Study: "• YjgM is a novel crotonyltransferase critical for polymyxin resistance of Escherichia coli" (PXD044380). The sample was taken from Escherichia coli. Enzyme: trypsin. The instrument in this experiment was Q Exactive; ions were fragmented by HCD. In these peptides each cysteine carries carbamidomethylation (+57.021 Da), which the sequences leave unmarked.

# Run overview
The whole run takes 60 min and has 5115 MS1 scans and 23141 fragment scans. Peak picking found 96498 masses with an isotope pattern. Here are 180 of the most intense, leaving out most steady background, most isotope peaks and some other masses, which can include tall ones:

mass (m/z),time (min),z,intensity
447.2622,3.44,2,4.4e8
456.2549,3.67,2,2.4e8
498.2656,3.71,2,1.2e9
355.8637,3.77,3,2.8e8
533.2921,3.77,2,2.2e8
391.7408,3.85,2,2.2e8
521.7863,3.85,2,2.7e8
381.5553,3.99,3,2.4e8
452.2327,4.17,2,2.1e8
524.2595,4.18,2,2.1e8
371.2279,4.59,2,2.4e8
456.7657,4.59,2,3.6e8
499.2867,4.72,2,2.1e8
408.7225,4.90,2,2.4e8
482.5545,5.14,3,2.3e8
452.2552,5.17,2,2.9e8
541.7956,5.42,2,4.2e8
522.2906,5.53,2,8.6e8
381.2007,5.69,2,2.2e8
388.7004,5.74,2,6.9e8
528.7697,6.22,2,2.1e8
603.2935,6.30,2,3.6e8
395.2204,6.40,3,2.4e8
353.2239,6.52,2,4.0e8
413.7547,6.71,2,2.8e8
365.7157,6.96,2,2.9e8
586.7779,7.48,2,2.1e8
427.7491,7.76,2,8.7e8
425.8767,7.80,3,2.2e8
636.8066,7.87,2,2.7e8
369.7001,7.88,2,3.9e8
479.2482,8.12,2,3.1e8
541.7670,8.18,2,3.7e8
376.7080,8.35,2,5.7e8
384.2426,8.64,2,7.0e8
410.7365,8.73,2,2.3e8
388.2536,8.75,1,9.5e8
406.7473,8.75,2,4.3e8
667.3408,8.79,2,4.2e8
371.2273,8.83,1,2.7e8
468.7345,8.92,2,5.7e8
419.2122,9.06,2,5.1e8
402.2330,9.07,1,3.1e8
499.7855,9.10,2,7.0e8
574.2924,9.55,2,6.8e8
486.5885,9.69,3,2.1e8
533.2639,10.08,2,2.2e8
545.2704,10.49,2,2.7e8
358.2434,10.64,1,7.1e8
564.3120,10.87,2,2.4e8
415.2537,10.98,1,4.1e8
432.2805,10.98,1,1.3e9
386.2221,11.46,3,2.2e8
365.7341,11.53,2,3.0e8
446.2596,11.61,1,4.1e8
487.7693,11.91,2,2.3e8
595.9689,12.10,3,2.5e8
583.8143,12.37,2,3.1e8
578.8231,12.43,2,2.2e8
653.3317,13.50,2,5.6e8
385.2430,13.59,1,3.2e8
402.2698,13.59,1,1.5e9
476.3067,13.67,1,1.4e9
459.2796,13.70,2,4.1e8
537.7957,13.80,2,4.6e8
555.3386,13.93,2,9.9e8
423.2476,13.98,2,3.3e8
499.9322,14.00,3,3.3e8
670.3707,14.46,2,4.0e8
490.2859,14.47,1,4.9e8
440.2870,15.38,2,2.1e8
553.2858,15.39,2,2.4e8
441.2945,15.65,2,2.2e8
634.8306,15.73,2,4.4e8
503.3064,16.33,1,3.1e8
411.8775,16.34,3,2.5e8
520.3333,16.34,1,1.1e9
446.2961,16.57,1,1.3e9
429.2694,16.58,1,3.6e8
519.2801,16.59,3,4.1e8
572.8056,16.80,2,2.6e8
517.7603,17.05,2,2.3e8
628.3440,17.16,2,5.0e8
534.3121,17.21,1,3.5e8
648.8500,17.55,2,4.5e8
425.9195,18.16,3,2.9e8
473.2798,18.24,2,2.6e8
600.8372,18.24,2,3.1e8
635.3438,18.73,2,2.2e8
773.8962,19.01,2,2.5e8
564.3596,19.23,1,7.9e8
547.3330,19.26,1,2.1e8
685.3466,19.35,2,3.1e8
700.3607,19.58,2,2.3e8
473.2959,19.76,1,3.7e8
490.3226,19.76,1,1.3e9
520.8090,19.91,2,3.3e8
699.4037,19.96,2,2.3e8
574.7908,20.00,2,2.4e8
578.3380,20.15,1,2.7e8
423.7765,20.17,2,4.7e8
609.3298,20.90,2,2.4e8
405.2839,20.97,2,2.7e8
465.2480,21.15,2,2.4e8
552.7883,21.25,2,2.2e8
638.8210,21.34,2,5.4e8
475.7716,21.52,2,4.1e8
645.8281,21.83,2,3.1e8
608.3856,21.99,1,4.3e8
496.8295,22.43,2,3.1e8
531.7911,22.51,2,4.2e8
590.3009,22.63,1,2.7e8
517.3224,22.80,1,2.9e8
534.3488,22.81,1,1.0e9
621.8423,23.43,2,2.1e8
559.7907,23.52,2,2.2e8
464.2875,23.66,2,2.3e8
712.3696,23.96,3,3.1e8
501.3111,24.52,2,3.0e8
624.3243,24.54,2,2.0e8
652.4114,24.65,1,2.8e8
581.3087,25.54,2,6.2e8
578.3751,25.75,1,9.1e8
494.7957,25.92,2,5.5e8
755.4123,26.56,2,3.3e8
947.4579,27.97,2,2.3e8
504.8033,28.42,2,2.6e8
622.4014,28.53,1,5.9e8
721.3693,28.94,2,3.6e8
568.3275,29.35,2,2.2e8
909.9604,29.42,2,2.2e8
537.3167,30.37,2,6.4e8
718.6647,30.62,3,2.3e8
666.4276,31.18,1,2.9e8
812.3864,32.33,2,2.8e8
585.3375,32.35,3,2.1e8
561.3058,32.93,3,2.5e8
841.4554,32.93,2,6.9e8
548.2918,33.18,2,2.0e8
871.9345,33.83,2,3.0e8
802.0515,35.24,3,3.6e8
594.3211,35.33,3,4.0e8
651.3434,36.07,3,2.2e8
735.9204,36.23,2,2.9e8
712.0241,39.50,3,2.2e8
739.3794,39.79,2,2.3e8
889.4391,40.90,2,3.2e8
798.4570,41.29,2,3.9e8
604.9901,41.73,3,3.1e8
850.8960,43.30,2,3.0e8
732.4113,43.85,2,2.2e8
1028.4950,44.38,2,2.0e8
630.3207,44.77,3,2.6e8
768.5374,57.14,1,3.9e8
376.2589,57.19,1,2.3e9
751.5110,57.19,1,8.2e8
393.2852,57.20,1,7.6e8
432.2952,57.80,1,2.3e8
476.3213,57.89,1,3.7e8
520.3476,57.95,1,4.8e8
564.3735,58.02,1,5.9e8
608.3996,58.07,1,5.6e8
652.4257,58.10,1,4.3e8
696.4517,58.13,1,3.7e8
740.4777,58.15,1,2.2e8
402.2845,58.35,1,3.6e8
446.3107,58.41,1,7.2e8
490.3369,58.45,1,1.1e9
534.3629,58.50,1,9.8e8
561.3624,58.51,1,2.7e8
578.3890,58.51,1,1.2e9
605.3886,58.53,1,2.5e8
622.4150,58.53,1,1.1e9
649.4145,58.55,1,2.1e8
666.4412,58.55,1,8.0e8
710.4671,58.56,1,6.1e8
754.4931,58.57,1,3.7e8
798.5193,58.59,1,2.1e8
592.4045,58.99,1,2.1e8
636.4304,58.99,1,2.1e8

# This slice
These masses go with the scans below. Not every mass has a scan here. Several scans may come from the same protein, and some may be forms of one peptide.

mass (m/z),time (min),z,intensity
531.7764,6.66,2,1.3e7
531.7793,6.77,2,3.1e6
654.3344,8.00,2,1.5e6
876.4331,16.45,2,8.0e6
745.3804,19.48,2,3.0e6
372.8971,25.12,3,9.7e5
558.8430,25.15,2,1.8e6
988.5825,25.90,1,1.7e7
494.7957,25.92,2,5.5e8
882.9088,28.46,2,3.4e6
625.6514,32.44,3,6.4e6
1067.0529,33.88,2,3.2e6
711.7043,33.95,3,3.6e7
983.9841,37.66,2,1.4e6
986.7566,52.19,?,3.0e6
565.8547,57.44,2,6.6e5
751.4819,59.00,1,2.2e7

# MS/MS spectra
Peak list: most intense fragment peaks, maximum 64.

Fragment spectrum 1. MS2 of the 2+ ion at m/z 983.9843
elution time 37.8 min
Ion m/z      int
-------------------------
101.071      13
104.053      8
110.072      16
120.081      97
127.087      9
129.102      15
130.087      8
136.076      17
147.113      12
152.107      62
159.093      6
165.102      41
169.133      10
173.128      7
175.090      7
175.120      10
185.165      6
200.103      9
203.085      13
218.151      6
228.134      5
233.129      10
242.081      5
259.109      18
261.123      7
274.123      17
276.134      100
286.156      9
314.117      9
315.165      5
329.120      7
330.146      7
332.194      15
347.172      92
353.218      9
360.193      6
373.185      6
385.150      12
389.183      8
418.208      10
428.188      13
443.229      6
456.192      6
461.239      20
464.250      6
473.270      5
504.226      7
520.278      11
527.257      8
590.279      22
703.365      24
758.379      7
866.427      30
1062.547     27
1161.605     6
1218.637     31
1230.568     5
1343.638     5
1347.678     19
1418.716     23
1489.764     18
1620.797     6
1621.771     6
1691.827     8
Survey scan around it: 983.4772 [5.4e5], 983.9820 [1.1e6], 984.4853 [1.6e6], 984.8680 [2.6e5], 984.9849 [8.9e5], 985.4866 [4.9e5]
Matched peaks: [(147.113, "y(1)"), (218.151, "y(2)"), (332.194, "y(3)"), (461.239, "y(4)"), (590.279, "y(5)"), (703.365, "y(6)"), (866.427, "y(7)"), (1062.547, "y(8)"), (1218.637, "y(10)"), (1347.678, "y(11)"), (1418.716, "y(12)"), (1489.764, "y(13)"), (1620.797, "y(14)"), (1691.827, "y(15)"), (276.134, "b(2)"), (347.172, "b(3)"), (129.102, "y(1)-H2O"), (130.087, "y(1)-NH3"), (315.165, "y(3)-NH3"), (443.229, "y(4)-H2O"), (259.109, "b(2)-NH3"), (330.146, "b(3)-NH3"), (175.090, "int. AM-CO"), (200.103, "int. QA"), (203.085, "int. AM"), (274.123, "int. AMA"), (353.218, "int. GVK(+68.03)"), (360.193, "int. K(+68.03)Y"), (101.071, "immonium Q"), (104.053, "immonium M"), (120.081, "immonium F"), (136.076, "immonium Y")]
Suggested sequence: FQAMAAEGVK(+68.03)YLEENAK - almost certain, 99%

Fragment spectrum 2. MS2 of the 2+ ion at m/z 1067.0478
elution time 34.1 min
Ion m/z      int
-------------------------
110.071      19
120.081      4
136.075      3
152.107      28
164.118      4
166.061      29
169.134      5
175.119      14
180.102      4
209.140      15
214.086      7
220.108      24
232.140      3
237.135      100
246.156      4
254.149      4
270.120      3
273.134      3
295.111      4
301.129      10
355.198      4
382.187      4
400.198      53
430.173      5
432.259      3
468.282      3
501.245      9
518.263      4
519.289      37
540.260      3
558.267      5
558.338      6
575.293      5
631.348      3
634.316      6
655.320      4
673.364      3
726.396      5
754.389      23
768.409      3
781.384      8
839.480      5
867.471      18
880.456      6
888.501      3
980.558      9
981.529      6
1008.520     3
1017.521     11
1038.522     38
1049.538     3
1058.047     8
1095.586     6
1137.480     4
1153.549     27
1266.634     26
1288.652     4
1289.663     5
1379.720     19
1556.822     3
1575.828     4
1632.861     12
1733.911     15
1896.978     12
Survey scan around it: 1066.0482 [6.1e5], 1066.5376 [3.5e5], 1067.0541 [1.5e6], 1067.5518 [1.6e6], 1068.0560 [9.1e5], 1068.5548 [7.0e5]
Matched peaks: [(175.119, "y(1)"), (246.156, "y(2)"), (432.259, "y(4)"), (519.289, "y(5)"), (634.316, "y(6)"), (781.384, "y(7)"), (880.456, "y(8)"), (1038.522, "y(10)"), (1153.549, "y(11)"), (1266.634, "y(12)"), (1379.720, "y(13)"), (1575.828, "y(14)"), (1632.861, "y(15)"), (1733.911, "y(16)"), (1896.978, "y(17)"), (1017.521, "y(18)^2"), (237.135, "b(2)"), (400.198, "b(3)"), (501.245, "b(4)"), (558.267, "b(5)"), (754.389, "b(6)"), (867.471, "b(7)"), (980.558, "b(8)"), (1095.586, "b(9)"), (1008.520, "y(18)-H2O^2"), (382.187, "b(3)-H2O"), (540.260, "b(5)-H2O"), (209.140, "a(2)"), (726.396, "a(6)"), (839.480, "a(7)"), (1058.047, "precursor-H2O^2"), (254.149, "int. GK(+68.03)"), (273.134, "int. HY-CO"), (301.129, "int. HY"), (355.198, "int. TGK(+68.03)"), (468.282, "int. TGK(+68.03)L"), (518.263, "int. YTGK(+68.03)"), (110.071, "immonium H"), (120.081, "immonium F"), (136.075, "immonium Y")]
Suggested sequence: VHYTGK(+68.03)LIDGTVFDSSVAR - almost certain, 99%

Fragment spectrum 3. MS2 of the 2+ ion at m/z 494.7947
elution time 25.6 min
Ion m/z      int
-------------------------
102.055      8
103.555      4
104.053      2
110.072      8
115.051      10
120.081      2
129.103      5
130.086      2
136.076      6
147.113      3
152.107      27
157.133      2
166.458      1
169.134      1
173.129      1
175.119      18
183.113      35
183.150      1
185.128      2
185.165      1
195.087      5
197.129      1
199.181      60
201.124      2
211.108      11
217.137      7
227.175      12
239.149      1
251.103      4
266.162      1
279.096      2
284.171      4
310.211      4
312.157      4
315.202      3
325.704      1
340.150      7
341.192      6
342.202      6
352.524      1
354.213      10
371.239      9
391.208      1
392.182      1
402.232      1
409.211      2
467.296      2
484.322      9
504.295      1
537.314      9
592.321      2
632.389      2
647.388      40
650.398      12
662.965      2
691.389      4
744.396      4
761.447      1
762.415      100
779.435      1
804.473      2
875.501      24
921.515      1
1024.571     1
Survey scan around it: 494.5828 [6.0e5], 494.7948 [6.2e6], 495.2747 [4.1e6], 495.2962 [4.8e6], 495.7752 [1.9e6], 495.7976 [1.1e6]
Matched peaks: [(175.119, "y(1)"), (371.239, "y(2)"), (484.322, "y(3)"), (647.388, "y(4)"), (762.415, "y(5)"), (875.501, "y(6)"), (227.175, "b(2)"), (342.202, "b(3)"), (354.213, "y(2)-NH3"), (467.296, "y(3)-NH3"), (744.396, "y(5)-H2O"), (199.181, "a(2)"), (251.103, "int. DY-CO"), (279.096, "int. DY"), (310.211, "int. LK(+68.03)"), (392.182, "int. LDY"), (136.076, "immonium Y")]
Suggested sequence: LLDYLK(+68.03)R - almost certain, 99%

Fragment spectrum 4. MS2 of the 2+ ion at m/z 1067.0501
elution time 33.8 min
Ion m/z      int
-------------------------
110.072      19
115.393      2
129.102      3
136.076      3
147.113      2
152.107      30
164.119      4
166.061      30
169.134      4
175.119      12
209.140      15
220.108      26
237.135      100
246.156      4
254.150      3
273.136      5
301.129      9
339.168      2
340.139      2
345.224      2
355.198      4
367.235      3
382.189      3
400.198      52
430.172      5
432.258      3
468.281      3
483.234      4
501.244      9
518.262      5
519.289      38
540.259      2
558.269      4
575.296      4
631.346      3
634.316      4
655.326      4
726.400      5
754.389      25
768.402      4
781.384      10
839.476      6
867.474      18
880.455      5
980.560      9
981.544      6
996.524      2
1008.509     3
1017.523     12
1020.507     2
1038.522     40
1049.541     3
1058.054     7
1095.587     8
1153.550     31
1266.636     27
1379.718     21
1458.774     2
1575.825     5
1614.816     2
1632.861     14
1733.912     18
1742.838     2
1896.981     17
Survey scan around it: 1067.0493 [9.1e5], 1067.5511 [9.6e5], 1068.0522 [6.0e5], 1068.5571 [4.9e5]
The same precursor as scan 2 and at about the same time. Recurring here: scan 2's y(11), y(12), y(13), y(14), y(15), y(16), y(17) and y(18)^2.
Matched peaks: [(175.119, "y(1)"), (246.156, "y(2)"), (345.224, "y(3)"), (432.258, "y(4)"), (519.289, "y(5)"), (634.316, "y(6)"), (781.384, "y(7)"), (880.455, "y(8)"), (1038.522, "y(10)"), (1153.550, "y(11)"), (1266.636, "y(12)"), (1379.718, "y(13)"), (1575.825, "y(14)"), (1632.861, "y(15)"), (1733.912, "y(16)"), (1896.981, "y(17)"), (1017.523, "y(18)^2"), (237.135, "b(2)"), (400.198, "b(3)"), (501.244, "b(4)"), (558.269, "b(5)"), (754.389, "b(6)"), (867.474, "b(7)"), (980.560, "b(8)"), (1095.587, "b(9)"), (1614.816, "b(14)"), (1020.507, "y(10)-H2O"), (1008.509, "y(18)-H2O^2"), (382.189, "b(3)-H2O"), (483.234, "b(4)-H2O"), (540.259, "b(5)-H2O"), (209.140, "a(2)"), (839.476, "a(7)"), (1058.054, "precursor-H2O^2"), (254.150, "int. GK(+68.03)"), (273.136, "int. HY-CO"), (301.129, "int. HY"), (355.198, "int. TGK(+68.03)"), (367.235, "int. GK(+68.03)L"), (468.281, "int. TGK(+68.03)L"), (518.262, "int. YTGK(+68.03)"), (110.072, "immonium H"), (136.076, "immonium Y")]
Suggested sequence: VHYTGK(+68.03)LIDGTVFDSSVAR - almost certain, 99%

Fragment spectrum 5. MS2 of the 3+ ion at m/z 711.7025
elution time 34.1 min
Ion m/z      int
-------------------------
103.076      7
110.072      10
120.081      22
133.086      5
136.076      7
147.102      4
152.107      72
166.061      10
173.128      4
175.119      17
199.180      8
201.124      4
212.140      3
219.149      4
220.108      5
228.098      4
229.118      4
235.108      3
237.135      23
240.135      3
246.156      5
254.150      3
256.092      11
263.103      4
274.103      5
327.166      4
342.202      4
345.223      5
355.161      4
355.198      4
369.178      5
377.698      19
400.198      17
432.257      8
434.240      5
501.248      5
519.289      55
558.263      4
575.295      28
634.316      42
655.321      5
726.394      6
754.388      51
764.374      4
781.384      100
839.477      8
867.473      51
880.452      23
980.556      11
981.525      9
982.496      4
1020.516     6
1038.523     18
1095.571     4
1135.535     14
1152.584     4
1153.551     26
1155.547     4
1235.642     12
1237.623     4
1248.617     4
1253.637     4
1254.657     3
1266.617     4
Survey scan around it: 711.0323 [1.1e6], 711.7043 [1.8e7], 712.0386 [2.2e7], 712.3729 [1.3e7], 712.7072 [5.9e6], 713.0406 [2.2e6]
Same neutral mass as scan 4, in a different charge state and at about the same time. The peaks in common include that scan's y(3), y(4), y(5), y(6), y(7), y(8), y(10) and y(11).
Matched peaks: [(175.119, "y(1)"), (246.156, "y(2)"), (345.223, "y(3)"), (432.257, "y(4)"), (519.289, "y(5)"), (634.316, "y(6)"), (781.384, "y(7)"), (880.452, "y(8)"), (1038.523, "y(10)"), (1153.551, "y(11)"), (237.135, "b(2)"), (400.198, "b(3)"), (501.248, "b(4)"), (558.263, "b(5)"), (754.388, "b(6)"), (377.698, "b(6)^2"), (867.473, "b(7)"), (434.240, "b(7)^2"), (980.556, "b(8)"), (1020.516, "y(10)-H2O"), (1135.535, "y(11)-H2O"), (1248.617, "y(12)-H2O"), (1235.642, "b(11)-H2O"), (726.394, "a(6)"), (839.477, "a(7)"), (173.128, "int. TV-CO"), (201.124, "int. TV"), (229.118, "int. ID"), (235.108, "int. FD-CO"), (254.150, "int. GK(+68.03)"), (256.092, "int. DGT-H2O"), (263.103, "int. FD"), (274.103, "int. DGT"), (342.202, "int. LID"), (355.198, "int. TGK(+68.03)"), (110.072, "immonium H"), (120.081, "immonium F"), (136.076, "immonium Y")]
Suggested sequence: VHYTGK(+68.03)LIDGTVFDSSVAR - almost certain, 99%

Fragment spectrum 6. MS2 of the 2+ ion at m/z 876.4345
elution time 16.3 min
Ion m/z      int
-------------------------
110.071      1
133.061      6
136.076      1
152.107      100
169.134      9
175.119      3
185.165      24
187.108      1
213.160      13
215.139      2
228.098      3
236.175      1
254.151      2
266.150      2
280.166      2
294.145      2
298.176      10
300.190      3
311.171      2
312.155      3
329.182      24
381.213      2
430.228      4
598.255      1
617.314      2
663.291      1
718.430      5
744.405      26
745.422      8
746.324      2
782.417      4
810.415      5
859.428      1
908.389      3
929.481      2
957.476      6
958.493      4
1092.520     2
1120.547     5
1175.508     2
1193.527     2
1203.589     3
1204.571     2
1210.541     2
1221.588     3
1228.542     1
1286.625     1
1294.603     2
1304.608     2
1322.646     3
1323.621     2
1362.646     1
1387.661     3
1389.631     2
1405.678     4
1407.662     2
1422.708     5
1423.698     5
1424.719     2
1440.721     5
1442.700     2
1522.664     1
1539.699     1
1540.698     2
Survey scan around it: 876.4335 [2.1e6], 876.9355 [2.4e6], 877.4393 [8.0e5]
Matched peaks: -
Suggested sequence: no confident match

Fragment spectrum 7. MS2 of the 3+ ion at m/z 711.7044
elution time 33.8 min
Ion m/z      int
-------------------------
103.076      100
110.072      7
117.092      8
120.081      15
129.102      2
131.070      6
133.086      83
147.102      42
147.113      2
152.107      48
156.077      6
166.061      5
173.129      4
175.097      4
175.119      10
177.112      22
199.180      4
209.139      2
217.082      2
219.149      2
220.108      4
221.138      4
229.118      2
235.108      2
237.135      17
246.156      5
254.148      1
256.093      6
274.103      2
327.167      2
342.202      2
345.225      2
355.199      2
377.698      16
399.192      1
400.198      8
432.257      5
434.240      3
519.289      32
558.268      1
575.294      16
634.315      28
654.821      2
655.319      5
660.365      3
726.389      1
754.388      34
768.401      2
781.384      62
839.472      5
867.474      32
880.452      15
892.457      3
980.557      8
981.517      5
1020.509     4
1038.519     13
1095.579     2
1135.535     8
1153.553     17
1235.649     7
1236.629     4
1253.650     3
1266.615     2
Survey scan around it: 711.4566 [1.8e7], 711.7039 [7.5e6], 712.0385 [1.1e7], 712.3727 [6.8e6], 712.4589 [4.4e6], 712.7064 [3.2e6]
The same precursor as scan 5 and at about the same time. The peaks in common include that scan's y(3), y(4), y(5), y(6), y(7), y(8), y(10) and y(11).
Matched peaks: [(175.119, "y(1)"), (246.156, "y(2)"), (345.225, "y(3)"), (432.257, "y(4)"), (519.289, "y(5)"), (634.315, "y(6)"), (781.384, "y(7)"), (880.452, "y(8)"), (1038.519, "y(10)"), (1153.553, "y(11)"), (237.135, "b(2)"), (400.198, "b(3)"), (558.268, "b(5)"), (754.388, "b(6)"), (377.698, "b(6)^2"), (867.474, "b(7)"), (434.240, "b(7)^2"), (980.557, "b(8)"), (1095.579, "b(9)"), (1253.650, "b(11)"), (1020.509, "y(10)-H2O"), (1135.535, "y(11)-H2O"), (1235.649, "b(11)-H2O"), (1236.629, "b(11)-NH3"), (209.139, "a(2)"), (726.389, "a(6)"), (229.118, "int. ID"), (254.148, "int. GK(+68.03)"), (256.093, "int. DGT-H2O"), (274.103, "int. DGT"), (342.202, "int. LID"), (355.199, "int. TGK(+68.03)"), (110.072, "immonium H"), (120.081, "immonium F")]
Suggested sequence: VHYTGK(+68.03)LIDGTVFDSSVAR - almost certain, 99%

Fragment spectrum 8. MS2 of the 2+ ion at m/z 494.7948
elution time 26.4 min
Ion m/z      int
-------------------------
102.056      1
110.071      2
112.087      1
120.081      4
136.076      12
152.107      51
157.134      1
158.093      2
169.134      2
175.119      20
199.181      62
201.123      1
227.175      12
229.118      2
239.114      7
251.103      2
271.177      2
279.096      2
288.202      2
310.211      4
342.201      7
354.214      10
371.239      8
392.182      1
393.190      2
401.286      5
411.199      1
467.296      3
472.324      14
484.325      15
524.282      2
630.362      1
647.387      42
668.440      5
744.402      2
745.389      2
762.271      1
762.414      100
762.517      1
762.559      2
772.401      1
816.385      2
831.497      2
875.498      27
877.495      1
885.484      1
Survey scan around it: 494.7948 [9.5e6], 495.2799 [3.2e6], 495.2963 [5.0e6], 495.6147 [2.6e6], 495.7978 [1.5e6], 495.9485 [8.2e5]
Same precursor as scan 3. Recurring here: scan 3's b(2), b(3), y(1), y(2), y(3), y(4), y(5) and y(6).
Matched peaks: [(175.119, "y(1)"), (371.239, "y(2)"), (484.325, "y(3)"), (647.387, "y(4)"), (762.414, "y(5)"), (875.498, "y(6)"), (227.175, "b(2)"), (342.201, "b(3)"), (158.093, "y(1)-NH3"), (354.214, "y(2)-NH3"), (467.296, "y(3)-NH3"), (630.362, "y(4)-NH3"), (744.402, "y(5)-H2O"), (745.389, "y(5)-NH3"), (199.181, "a(2)"), (201.123, "int. LD-CO"), (229.118, "int. LD"), (251.103, "int. DY-CO"), (279.096, "int. DY"), (310.211, "int. LK(+68.03)"), (392.182, "int. LDY"), (112.087, "immonium R-NH3"), (136.076, "immonium Y")]
Suggested sequence: LLDYLK(+68.03)R - almost certain, 99%

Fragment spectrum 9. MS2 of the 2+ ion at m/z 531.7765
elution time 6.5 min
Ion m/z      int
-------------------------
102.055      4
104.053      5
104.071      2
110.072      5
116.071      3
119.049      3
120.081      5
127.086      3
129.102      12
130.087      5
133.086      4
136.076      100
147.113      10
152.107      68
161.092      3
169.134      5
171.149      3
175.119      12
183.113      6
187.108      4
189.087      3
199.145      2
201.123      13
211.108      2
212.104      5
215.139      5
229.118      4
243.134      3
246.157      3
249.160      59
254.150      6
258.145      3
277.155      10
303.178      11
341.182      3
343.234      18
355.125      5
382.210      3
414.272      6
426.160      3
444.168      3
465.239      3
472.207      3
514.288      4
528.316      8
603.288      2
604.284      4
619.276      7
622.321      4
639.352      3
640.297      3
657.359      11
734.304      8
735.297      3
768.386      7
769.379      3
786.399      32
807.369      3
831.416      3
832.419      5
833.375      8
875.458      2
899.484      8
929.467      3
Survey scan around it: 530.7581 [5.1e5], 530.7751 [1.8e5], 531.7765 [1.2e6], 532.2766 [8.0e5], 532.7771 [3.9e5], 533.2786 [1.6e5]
Matched peaks: [(147.113, "y(1)"), (343.234, "y(2)"), (414.272, "y(3)"), (528.316, "y(4)"), (657.359, "y(5)"), (786.399, "y(6)"), (899.484, "y(7)"), (277.155, "b(2)"), (129.102, "y(1)-H2O"), (130.087, "y(1)-NH3"), (639.352, "y(5)-H2O"), (768.386, "y(6)-H2O"), (769.379, "y(6)-NH3"), (249.160, "a(2)"), (215.139, "int. LE-CO"), (243.134, "int. LE"), (382.210, "int. NAK(+68.03)"), (102.055, "immonium E"), (136.076, "immonium Y")]
Suggested sequence: YLEENAK(+68.03)K - almost certain, 99%

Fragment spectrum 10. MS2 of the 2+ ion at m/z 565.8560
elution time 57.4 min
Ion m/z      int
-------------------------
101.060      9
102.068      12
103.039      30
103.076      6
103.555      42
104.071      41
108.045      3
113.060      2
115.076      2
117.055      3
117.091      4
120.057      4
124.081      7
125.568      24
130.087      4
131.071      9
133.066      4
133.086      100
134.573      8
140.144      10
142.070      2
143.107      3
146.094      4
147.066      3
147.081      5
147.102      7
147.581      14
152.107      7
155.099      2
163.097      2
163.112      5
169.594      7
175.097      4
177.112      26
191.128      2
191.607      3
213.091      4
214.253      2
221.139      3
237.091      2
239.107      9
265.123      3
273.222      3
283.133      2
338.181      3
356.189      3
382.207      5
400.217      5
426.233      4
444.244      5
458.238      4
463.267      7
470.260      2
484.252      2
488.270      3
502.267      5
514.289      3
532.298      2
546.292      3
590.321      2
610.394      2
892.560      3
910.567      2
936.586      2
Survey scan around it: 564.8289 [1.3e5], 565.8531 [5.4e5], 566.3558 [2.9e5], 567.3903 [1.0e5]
Matched peaks: -
Suggested sequence: unassigned

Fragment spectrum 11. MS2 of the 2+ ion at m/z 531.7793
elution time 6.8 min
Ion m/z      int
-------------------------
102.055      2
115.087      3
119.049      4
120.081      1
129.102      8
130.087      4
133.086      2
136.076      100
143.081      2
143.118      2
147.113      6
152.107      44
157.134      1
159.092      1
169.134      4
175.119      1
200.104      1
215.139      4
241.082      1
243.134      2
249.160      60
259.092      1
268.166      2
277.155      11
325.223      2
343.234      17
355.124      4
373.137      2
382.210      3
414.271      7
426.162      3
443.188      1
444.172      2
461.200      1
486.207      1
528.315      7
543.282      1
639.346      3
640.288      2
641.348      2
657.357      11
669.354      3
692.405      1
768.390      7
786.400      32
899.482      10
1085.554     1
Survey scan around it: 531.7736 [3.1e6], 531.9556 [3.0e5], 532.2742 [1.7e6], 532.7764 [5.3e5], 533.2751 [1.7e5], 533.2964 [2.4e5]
Same precursor as scan 9 and at about the same time. Recurring here: that scan's b(2), y(1), y(2), y(3), y(4), y(5), y(6) and y(7).
Matched peaks: [(147.113, "y(1)"), (343.234, "y(2)"), (414.271, "y(3)"), (528.315, "y(4)"), (657.357, "y(5)"), (786.400, "y(6)"), (899.482, "y(7)"), (277.155, "b(2)"), (129.102, "y(1)-H2O"), (130.087, "y(1)-NH3"), (325.223, "y(2)-H2O"), (639.346, "y(5)-H2O"), (768.390, "y(6)-H2O"), (249.160, "a(2)"), (215.139, "int. LE-CO"), (241.082, "int. EE-H2O"), (243.134, "int. LE"), (259.092, "int. EE"), (268.166, "int. AK(+68.03)"), (355.124, "int. EEN-H2O"), (373.137, "int. EEN"), (382.210, "int. NAK(+68.03)"), (444.172, "int. EENA"), (102.055, "immonium E"), (136.076, "immonium Y")]
Suggested sequence: YLEENAK(+68.03)K - almost certain, 99%

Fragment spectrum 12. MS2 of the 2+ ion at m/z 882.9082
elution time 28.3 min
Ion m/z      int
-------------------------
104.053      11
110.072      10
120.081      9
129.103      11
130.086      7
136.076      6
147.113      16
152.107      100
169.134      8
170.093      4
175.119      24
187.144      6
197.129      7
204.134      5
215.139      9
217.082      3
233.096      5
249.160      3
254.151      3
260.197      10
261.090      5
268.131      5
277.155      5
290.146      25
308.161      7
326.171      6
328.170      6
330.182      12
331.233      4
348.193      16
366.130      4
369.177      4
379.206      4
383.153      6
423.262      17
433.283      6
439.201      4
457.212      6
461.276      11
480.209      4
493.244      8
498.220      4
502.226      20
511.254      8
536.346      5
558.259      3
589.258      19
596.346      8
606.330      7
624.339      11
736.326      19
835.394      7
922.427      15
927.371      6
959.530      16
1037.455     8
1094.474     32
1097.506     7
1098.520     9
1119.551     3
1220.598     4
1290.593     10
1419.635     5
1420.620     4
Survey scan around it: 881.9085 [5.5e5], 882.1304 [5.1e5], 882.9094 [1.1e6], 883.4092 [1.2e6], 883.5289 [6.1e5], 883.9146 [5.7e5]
Matched peaks: [(175.119, "y(1)"), (290.146, "y(2)"), (502.226, "y(4)"), (589.258, "y(5)"), (736.326, "y(6)"), (835.394, "y(7)"), (922.427, "y(8)"), (1037.455, "y(9)"), (1094.474, "y(10)"), (1290.593, "y(11)"), (1419.635, "y(12)"), (215.139, "b(2)"), (197.129, "b(2)-H2O"), (328.170, "b(3)-H2O"), (457.212, "b(4)-H2O"), (187.144, "a(2)"), (369.177, "int. K(+68.03)GD"), (498.220, "int. EK(+68.03)GD"), (558.259, "int. TMEK(+68.03)"), (104.053, "immonium M"), (120.081, "immonium F")]
Suggested sequence: LTMEK(+68.03)GDSVFSPDDR - almost certain, 99%

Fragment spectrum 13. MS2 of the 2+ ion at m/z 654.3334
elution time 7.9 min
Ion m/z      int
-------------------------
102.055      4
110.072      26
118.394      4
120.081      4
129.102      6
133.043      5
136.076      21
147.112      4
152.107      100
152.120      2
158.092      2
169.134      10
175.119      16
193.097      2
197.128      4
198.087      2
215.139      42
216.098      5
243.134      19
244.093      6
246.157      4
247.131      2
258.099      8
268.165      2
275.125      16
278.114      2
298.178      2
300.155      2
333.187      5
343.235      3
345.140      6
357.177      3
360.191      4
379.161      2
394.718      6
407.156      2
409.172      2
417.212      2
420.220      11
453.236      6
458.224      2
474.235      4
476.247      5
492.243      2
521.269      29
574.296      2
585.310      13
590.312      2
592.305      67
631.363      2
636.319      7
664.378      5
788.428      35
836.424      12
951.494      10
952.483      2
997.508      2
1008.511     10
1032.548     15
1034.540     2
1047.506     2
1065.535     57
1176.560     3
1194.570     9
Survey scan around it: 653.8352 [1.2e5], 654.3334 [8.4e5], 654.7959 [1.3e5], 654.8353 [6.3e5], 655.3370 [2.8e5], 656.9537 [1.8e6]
Matched peaks: [(175.119, "y(1)"), (246.157, "y(2)"), (333.187, "y(3)"), (420.220, "y(4)"), (521.269, "y(5)"), (592.305, "y(6)"), (788.428, "y(7)"), (394.718, "y(7)^2"), (951.494, "y(8)"), (476.247, "y(8)^2"), (1008.511, "y(9)"), (1065.535, "y(10)"), (1194.570, "y(11)"), (243.134, "b(2)"), (300.155, "b(3)"), (357.177, "b(4)"), (158.092, "y(1)-NH3"), (574.296, "y(6)-H2O"), (1176.560, "y(11)-H2O"), (215.139, "a(2)"), (244.093, "int. EGG"), (268.165, "int. K(+68.03)A"), (278.114, "int. GGY"), (360.191, "int. YK(+68.03)"), (407.156, "int. EGGY"), (417.212, "int. GYK(+68.03)"), (474.235, "int. GGYK(+68.03)"), (102.055, "immonium E"), (136.076, "immonium Y")]
Suggested sequence: LEGGYK(+68.03)ATSSAR - almost certain, 99%

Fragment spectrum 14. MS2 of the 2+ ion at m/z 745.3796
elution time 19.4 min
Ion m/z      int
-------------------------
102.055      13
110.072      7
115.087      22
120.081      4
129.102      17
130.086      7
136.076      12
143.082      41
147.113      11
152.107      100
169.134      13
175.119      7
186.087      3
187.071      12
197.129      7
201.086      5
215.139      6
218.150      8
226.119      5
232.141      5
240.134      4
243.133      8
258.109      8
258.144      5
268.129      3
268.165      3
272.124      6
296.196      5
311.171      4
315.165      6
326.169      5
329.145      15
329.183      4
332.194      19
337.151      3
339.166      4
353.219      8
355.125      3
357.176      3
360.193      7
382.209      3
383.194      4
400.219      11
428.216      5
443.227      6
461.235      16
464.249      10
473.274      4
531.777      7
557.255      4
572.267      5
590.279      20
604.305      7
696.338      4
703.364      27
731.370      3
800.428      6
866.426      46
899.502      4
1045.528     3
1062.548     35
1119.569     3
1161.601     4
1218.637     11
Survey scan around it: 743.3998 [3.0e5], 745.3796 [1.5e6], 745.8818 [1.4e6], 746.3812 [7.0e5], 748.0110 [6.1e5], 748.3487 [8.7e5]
Relative to scan 1, the neutral mass is about 477.21 Da lighter. The peaks in common include that scan's y(2), y(3), y(4), y(5), y(6), y(7), y(8) and y(10).
Matched peaks: [(147.113, "y(1)"), (218.150, "y(2)"), (332.194, "y(3)"), (461.235, "y(4)"), (590.279, "y(5)"), (703.364, "y(6)"), (866.426, "y(7)"), (1062.548, "y(8)"), (531.777, "y(8)^2"), (1218.637, "y(10)"), (143.082, "b(2)"), (272.124, "b(3)"), (329.145, "b(4)"), (428.216, "b(5)"), (129.102, "y(1)-H2O"), (130.086, "y(1)-NH3"), (315.165, "y(3)-NH3"), (443.227, "y(4)-H2O"), (572.267, "y(5)-H2O"), (1045.528, "y(8)-NH3"), (115.087, "a(2)"), (400.219, "a(5)"), (186.087, "int. NA"), (187.071, "int. EG"), (201.086, "int. AE"), (215.139, "int. LE-CO"), (243.133, "int. LE"), (258.109, "int. AEG"), (296.196, "int. VK(+68.03)"), (353.219, "int. GVK(+68.03)"), (357.176, "int. AEGV"), (360.193, "int. K(+68.03)Y"), (473.274, "int. K(+68.03)YL"), (102.055, "immonium E"), (136.076, "immonium Y")]
Suggested sequence: AAEGVK(+68.03)YLEENAK - highly likely, 90%

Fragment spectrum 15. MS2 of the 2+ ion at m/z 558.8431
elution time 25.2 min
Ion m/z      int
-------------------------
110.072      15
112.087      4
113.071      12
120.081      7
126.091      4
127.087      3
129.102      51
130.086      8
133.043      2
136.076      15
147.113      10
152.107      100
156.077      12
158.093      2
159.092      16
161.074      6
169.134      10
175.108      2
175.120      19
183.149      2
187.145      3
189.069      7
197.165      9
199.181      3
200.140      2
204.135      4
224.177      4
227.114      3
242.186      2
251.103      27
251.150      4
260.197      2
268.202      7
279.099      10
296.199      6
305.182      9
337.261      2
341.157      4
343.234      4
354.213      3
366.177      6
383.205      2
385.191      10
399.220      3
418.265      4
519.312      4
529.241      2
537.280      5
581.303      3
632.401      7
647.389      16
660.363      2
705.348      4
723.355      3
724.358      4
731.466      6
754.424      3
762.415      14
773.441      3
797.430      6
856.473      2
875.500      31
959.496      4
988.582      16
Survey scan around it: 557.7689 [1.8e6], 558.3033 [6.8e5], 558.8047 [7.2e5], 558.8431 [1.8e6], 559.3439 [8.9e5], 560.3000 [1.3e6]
Relative to scan 8, the neutral mass is about 128.10 Da heavier. The peaks in common include that scan's y(1), y(4), y(5) and y(6).
Matched peaks: [(175.120, "y(1)"), (647.389, "y(4)"), (762.415, "y(5)"), (875.500, "y(6)"), (988.582, "y(7)"), (242.186, "b(2)"), (158.093, "y(1)-NH3"), (354.213, "y(2)-NH3"), (224.177, "b(2)-H2O"), (337.261, "b(3)-H2O"), (112.087, "immonium R-NH3"), (136.076, "immonium Y")]
Suggested sequence: KLLDYLK(+68.03)R - almost certain, 99%

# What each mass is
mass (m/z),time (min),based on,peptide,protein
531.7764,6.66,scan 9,YLEENAK(+68.03)K,fklB
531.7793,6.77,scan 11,YLEENAK(+68.03)K,fklB
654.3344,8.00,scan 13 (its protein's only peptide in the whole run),LEGGYK(+68.03)ATSSAR,xerD (rests on one peptide)
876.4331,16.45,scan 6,no label,-
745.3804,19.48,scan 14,AAEGVK(+68.03)YLEENAK,fklB
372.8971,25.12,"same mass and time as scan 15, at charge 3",KLLDYLK(+68.03)R,rpsO
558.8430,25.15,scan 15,KLLDYLK(+68.03)R,rpsO
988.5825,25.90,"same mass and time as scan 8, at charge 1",LLDYLK(+68.03)R,rpsO
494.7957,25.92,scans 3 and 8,LLDYLK(+68.03)R,rpsO
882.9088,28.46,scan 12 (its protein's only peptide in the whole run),LTMEK(+68.03)GDSVFSPDDR,argG (rests on one peptide)
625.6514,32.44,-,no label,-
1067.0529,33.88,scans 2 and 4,VHYTGK(+68.03)LIDGTVFDSSVAR,fklB
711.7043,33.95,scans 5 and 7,VHYTGK(+68.03)LIDGTVFDSSVAR,fklB
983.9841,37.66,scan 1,FQAMAAEGVK(+68.03)YLEENAK,fklB
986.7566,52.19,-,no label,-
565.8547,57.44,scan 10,no label,-
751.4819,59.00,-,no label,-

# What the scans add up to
- Scans 1, 2, 4, 5, 7, 9, 11 and 14: 4 peptides of FKBP-type 22 kDa peptidyl-prolyl cis-trans isomerase (fklB, P0A9L3). These scans cover residues 77-94 and 125-143 of its 206 residues.
- Scans 3, 8 and 15: 2 peptides of Small ribosomal subunit protein uS15 (rpsO, P0ADZ4). These scans cover residues 65-72 of its 89 residues.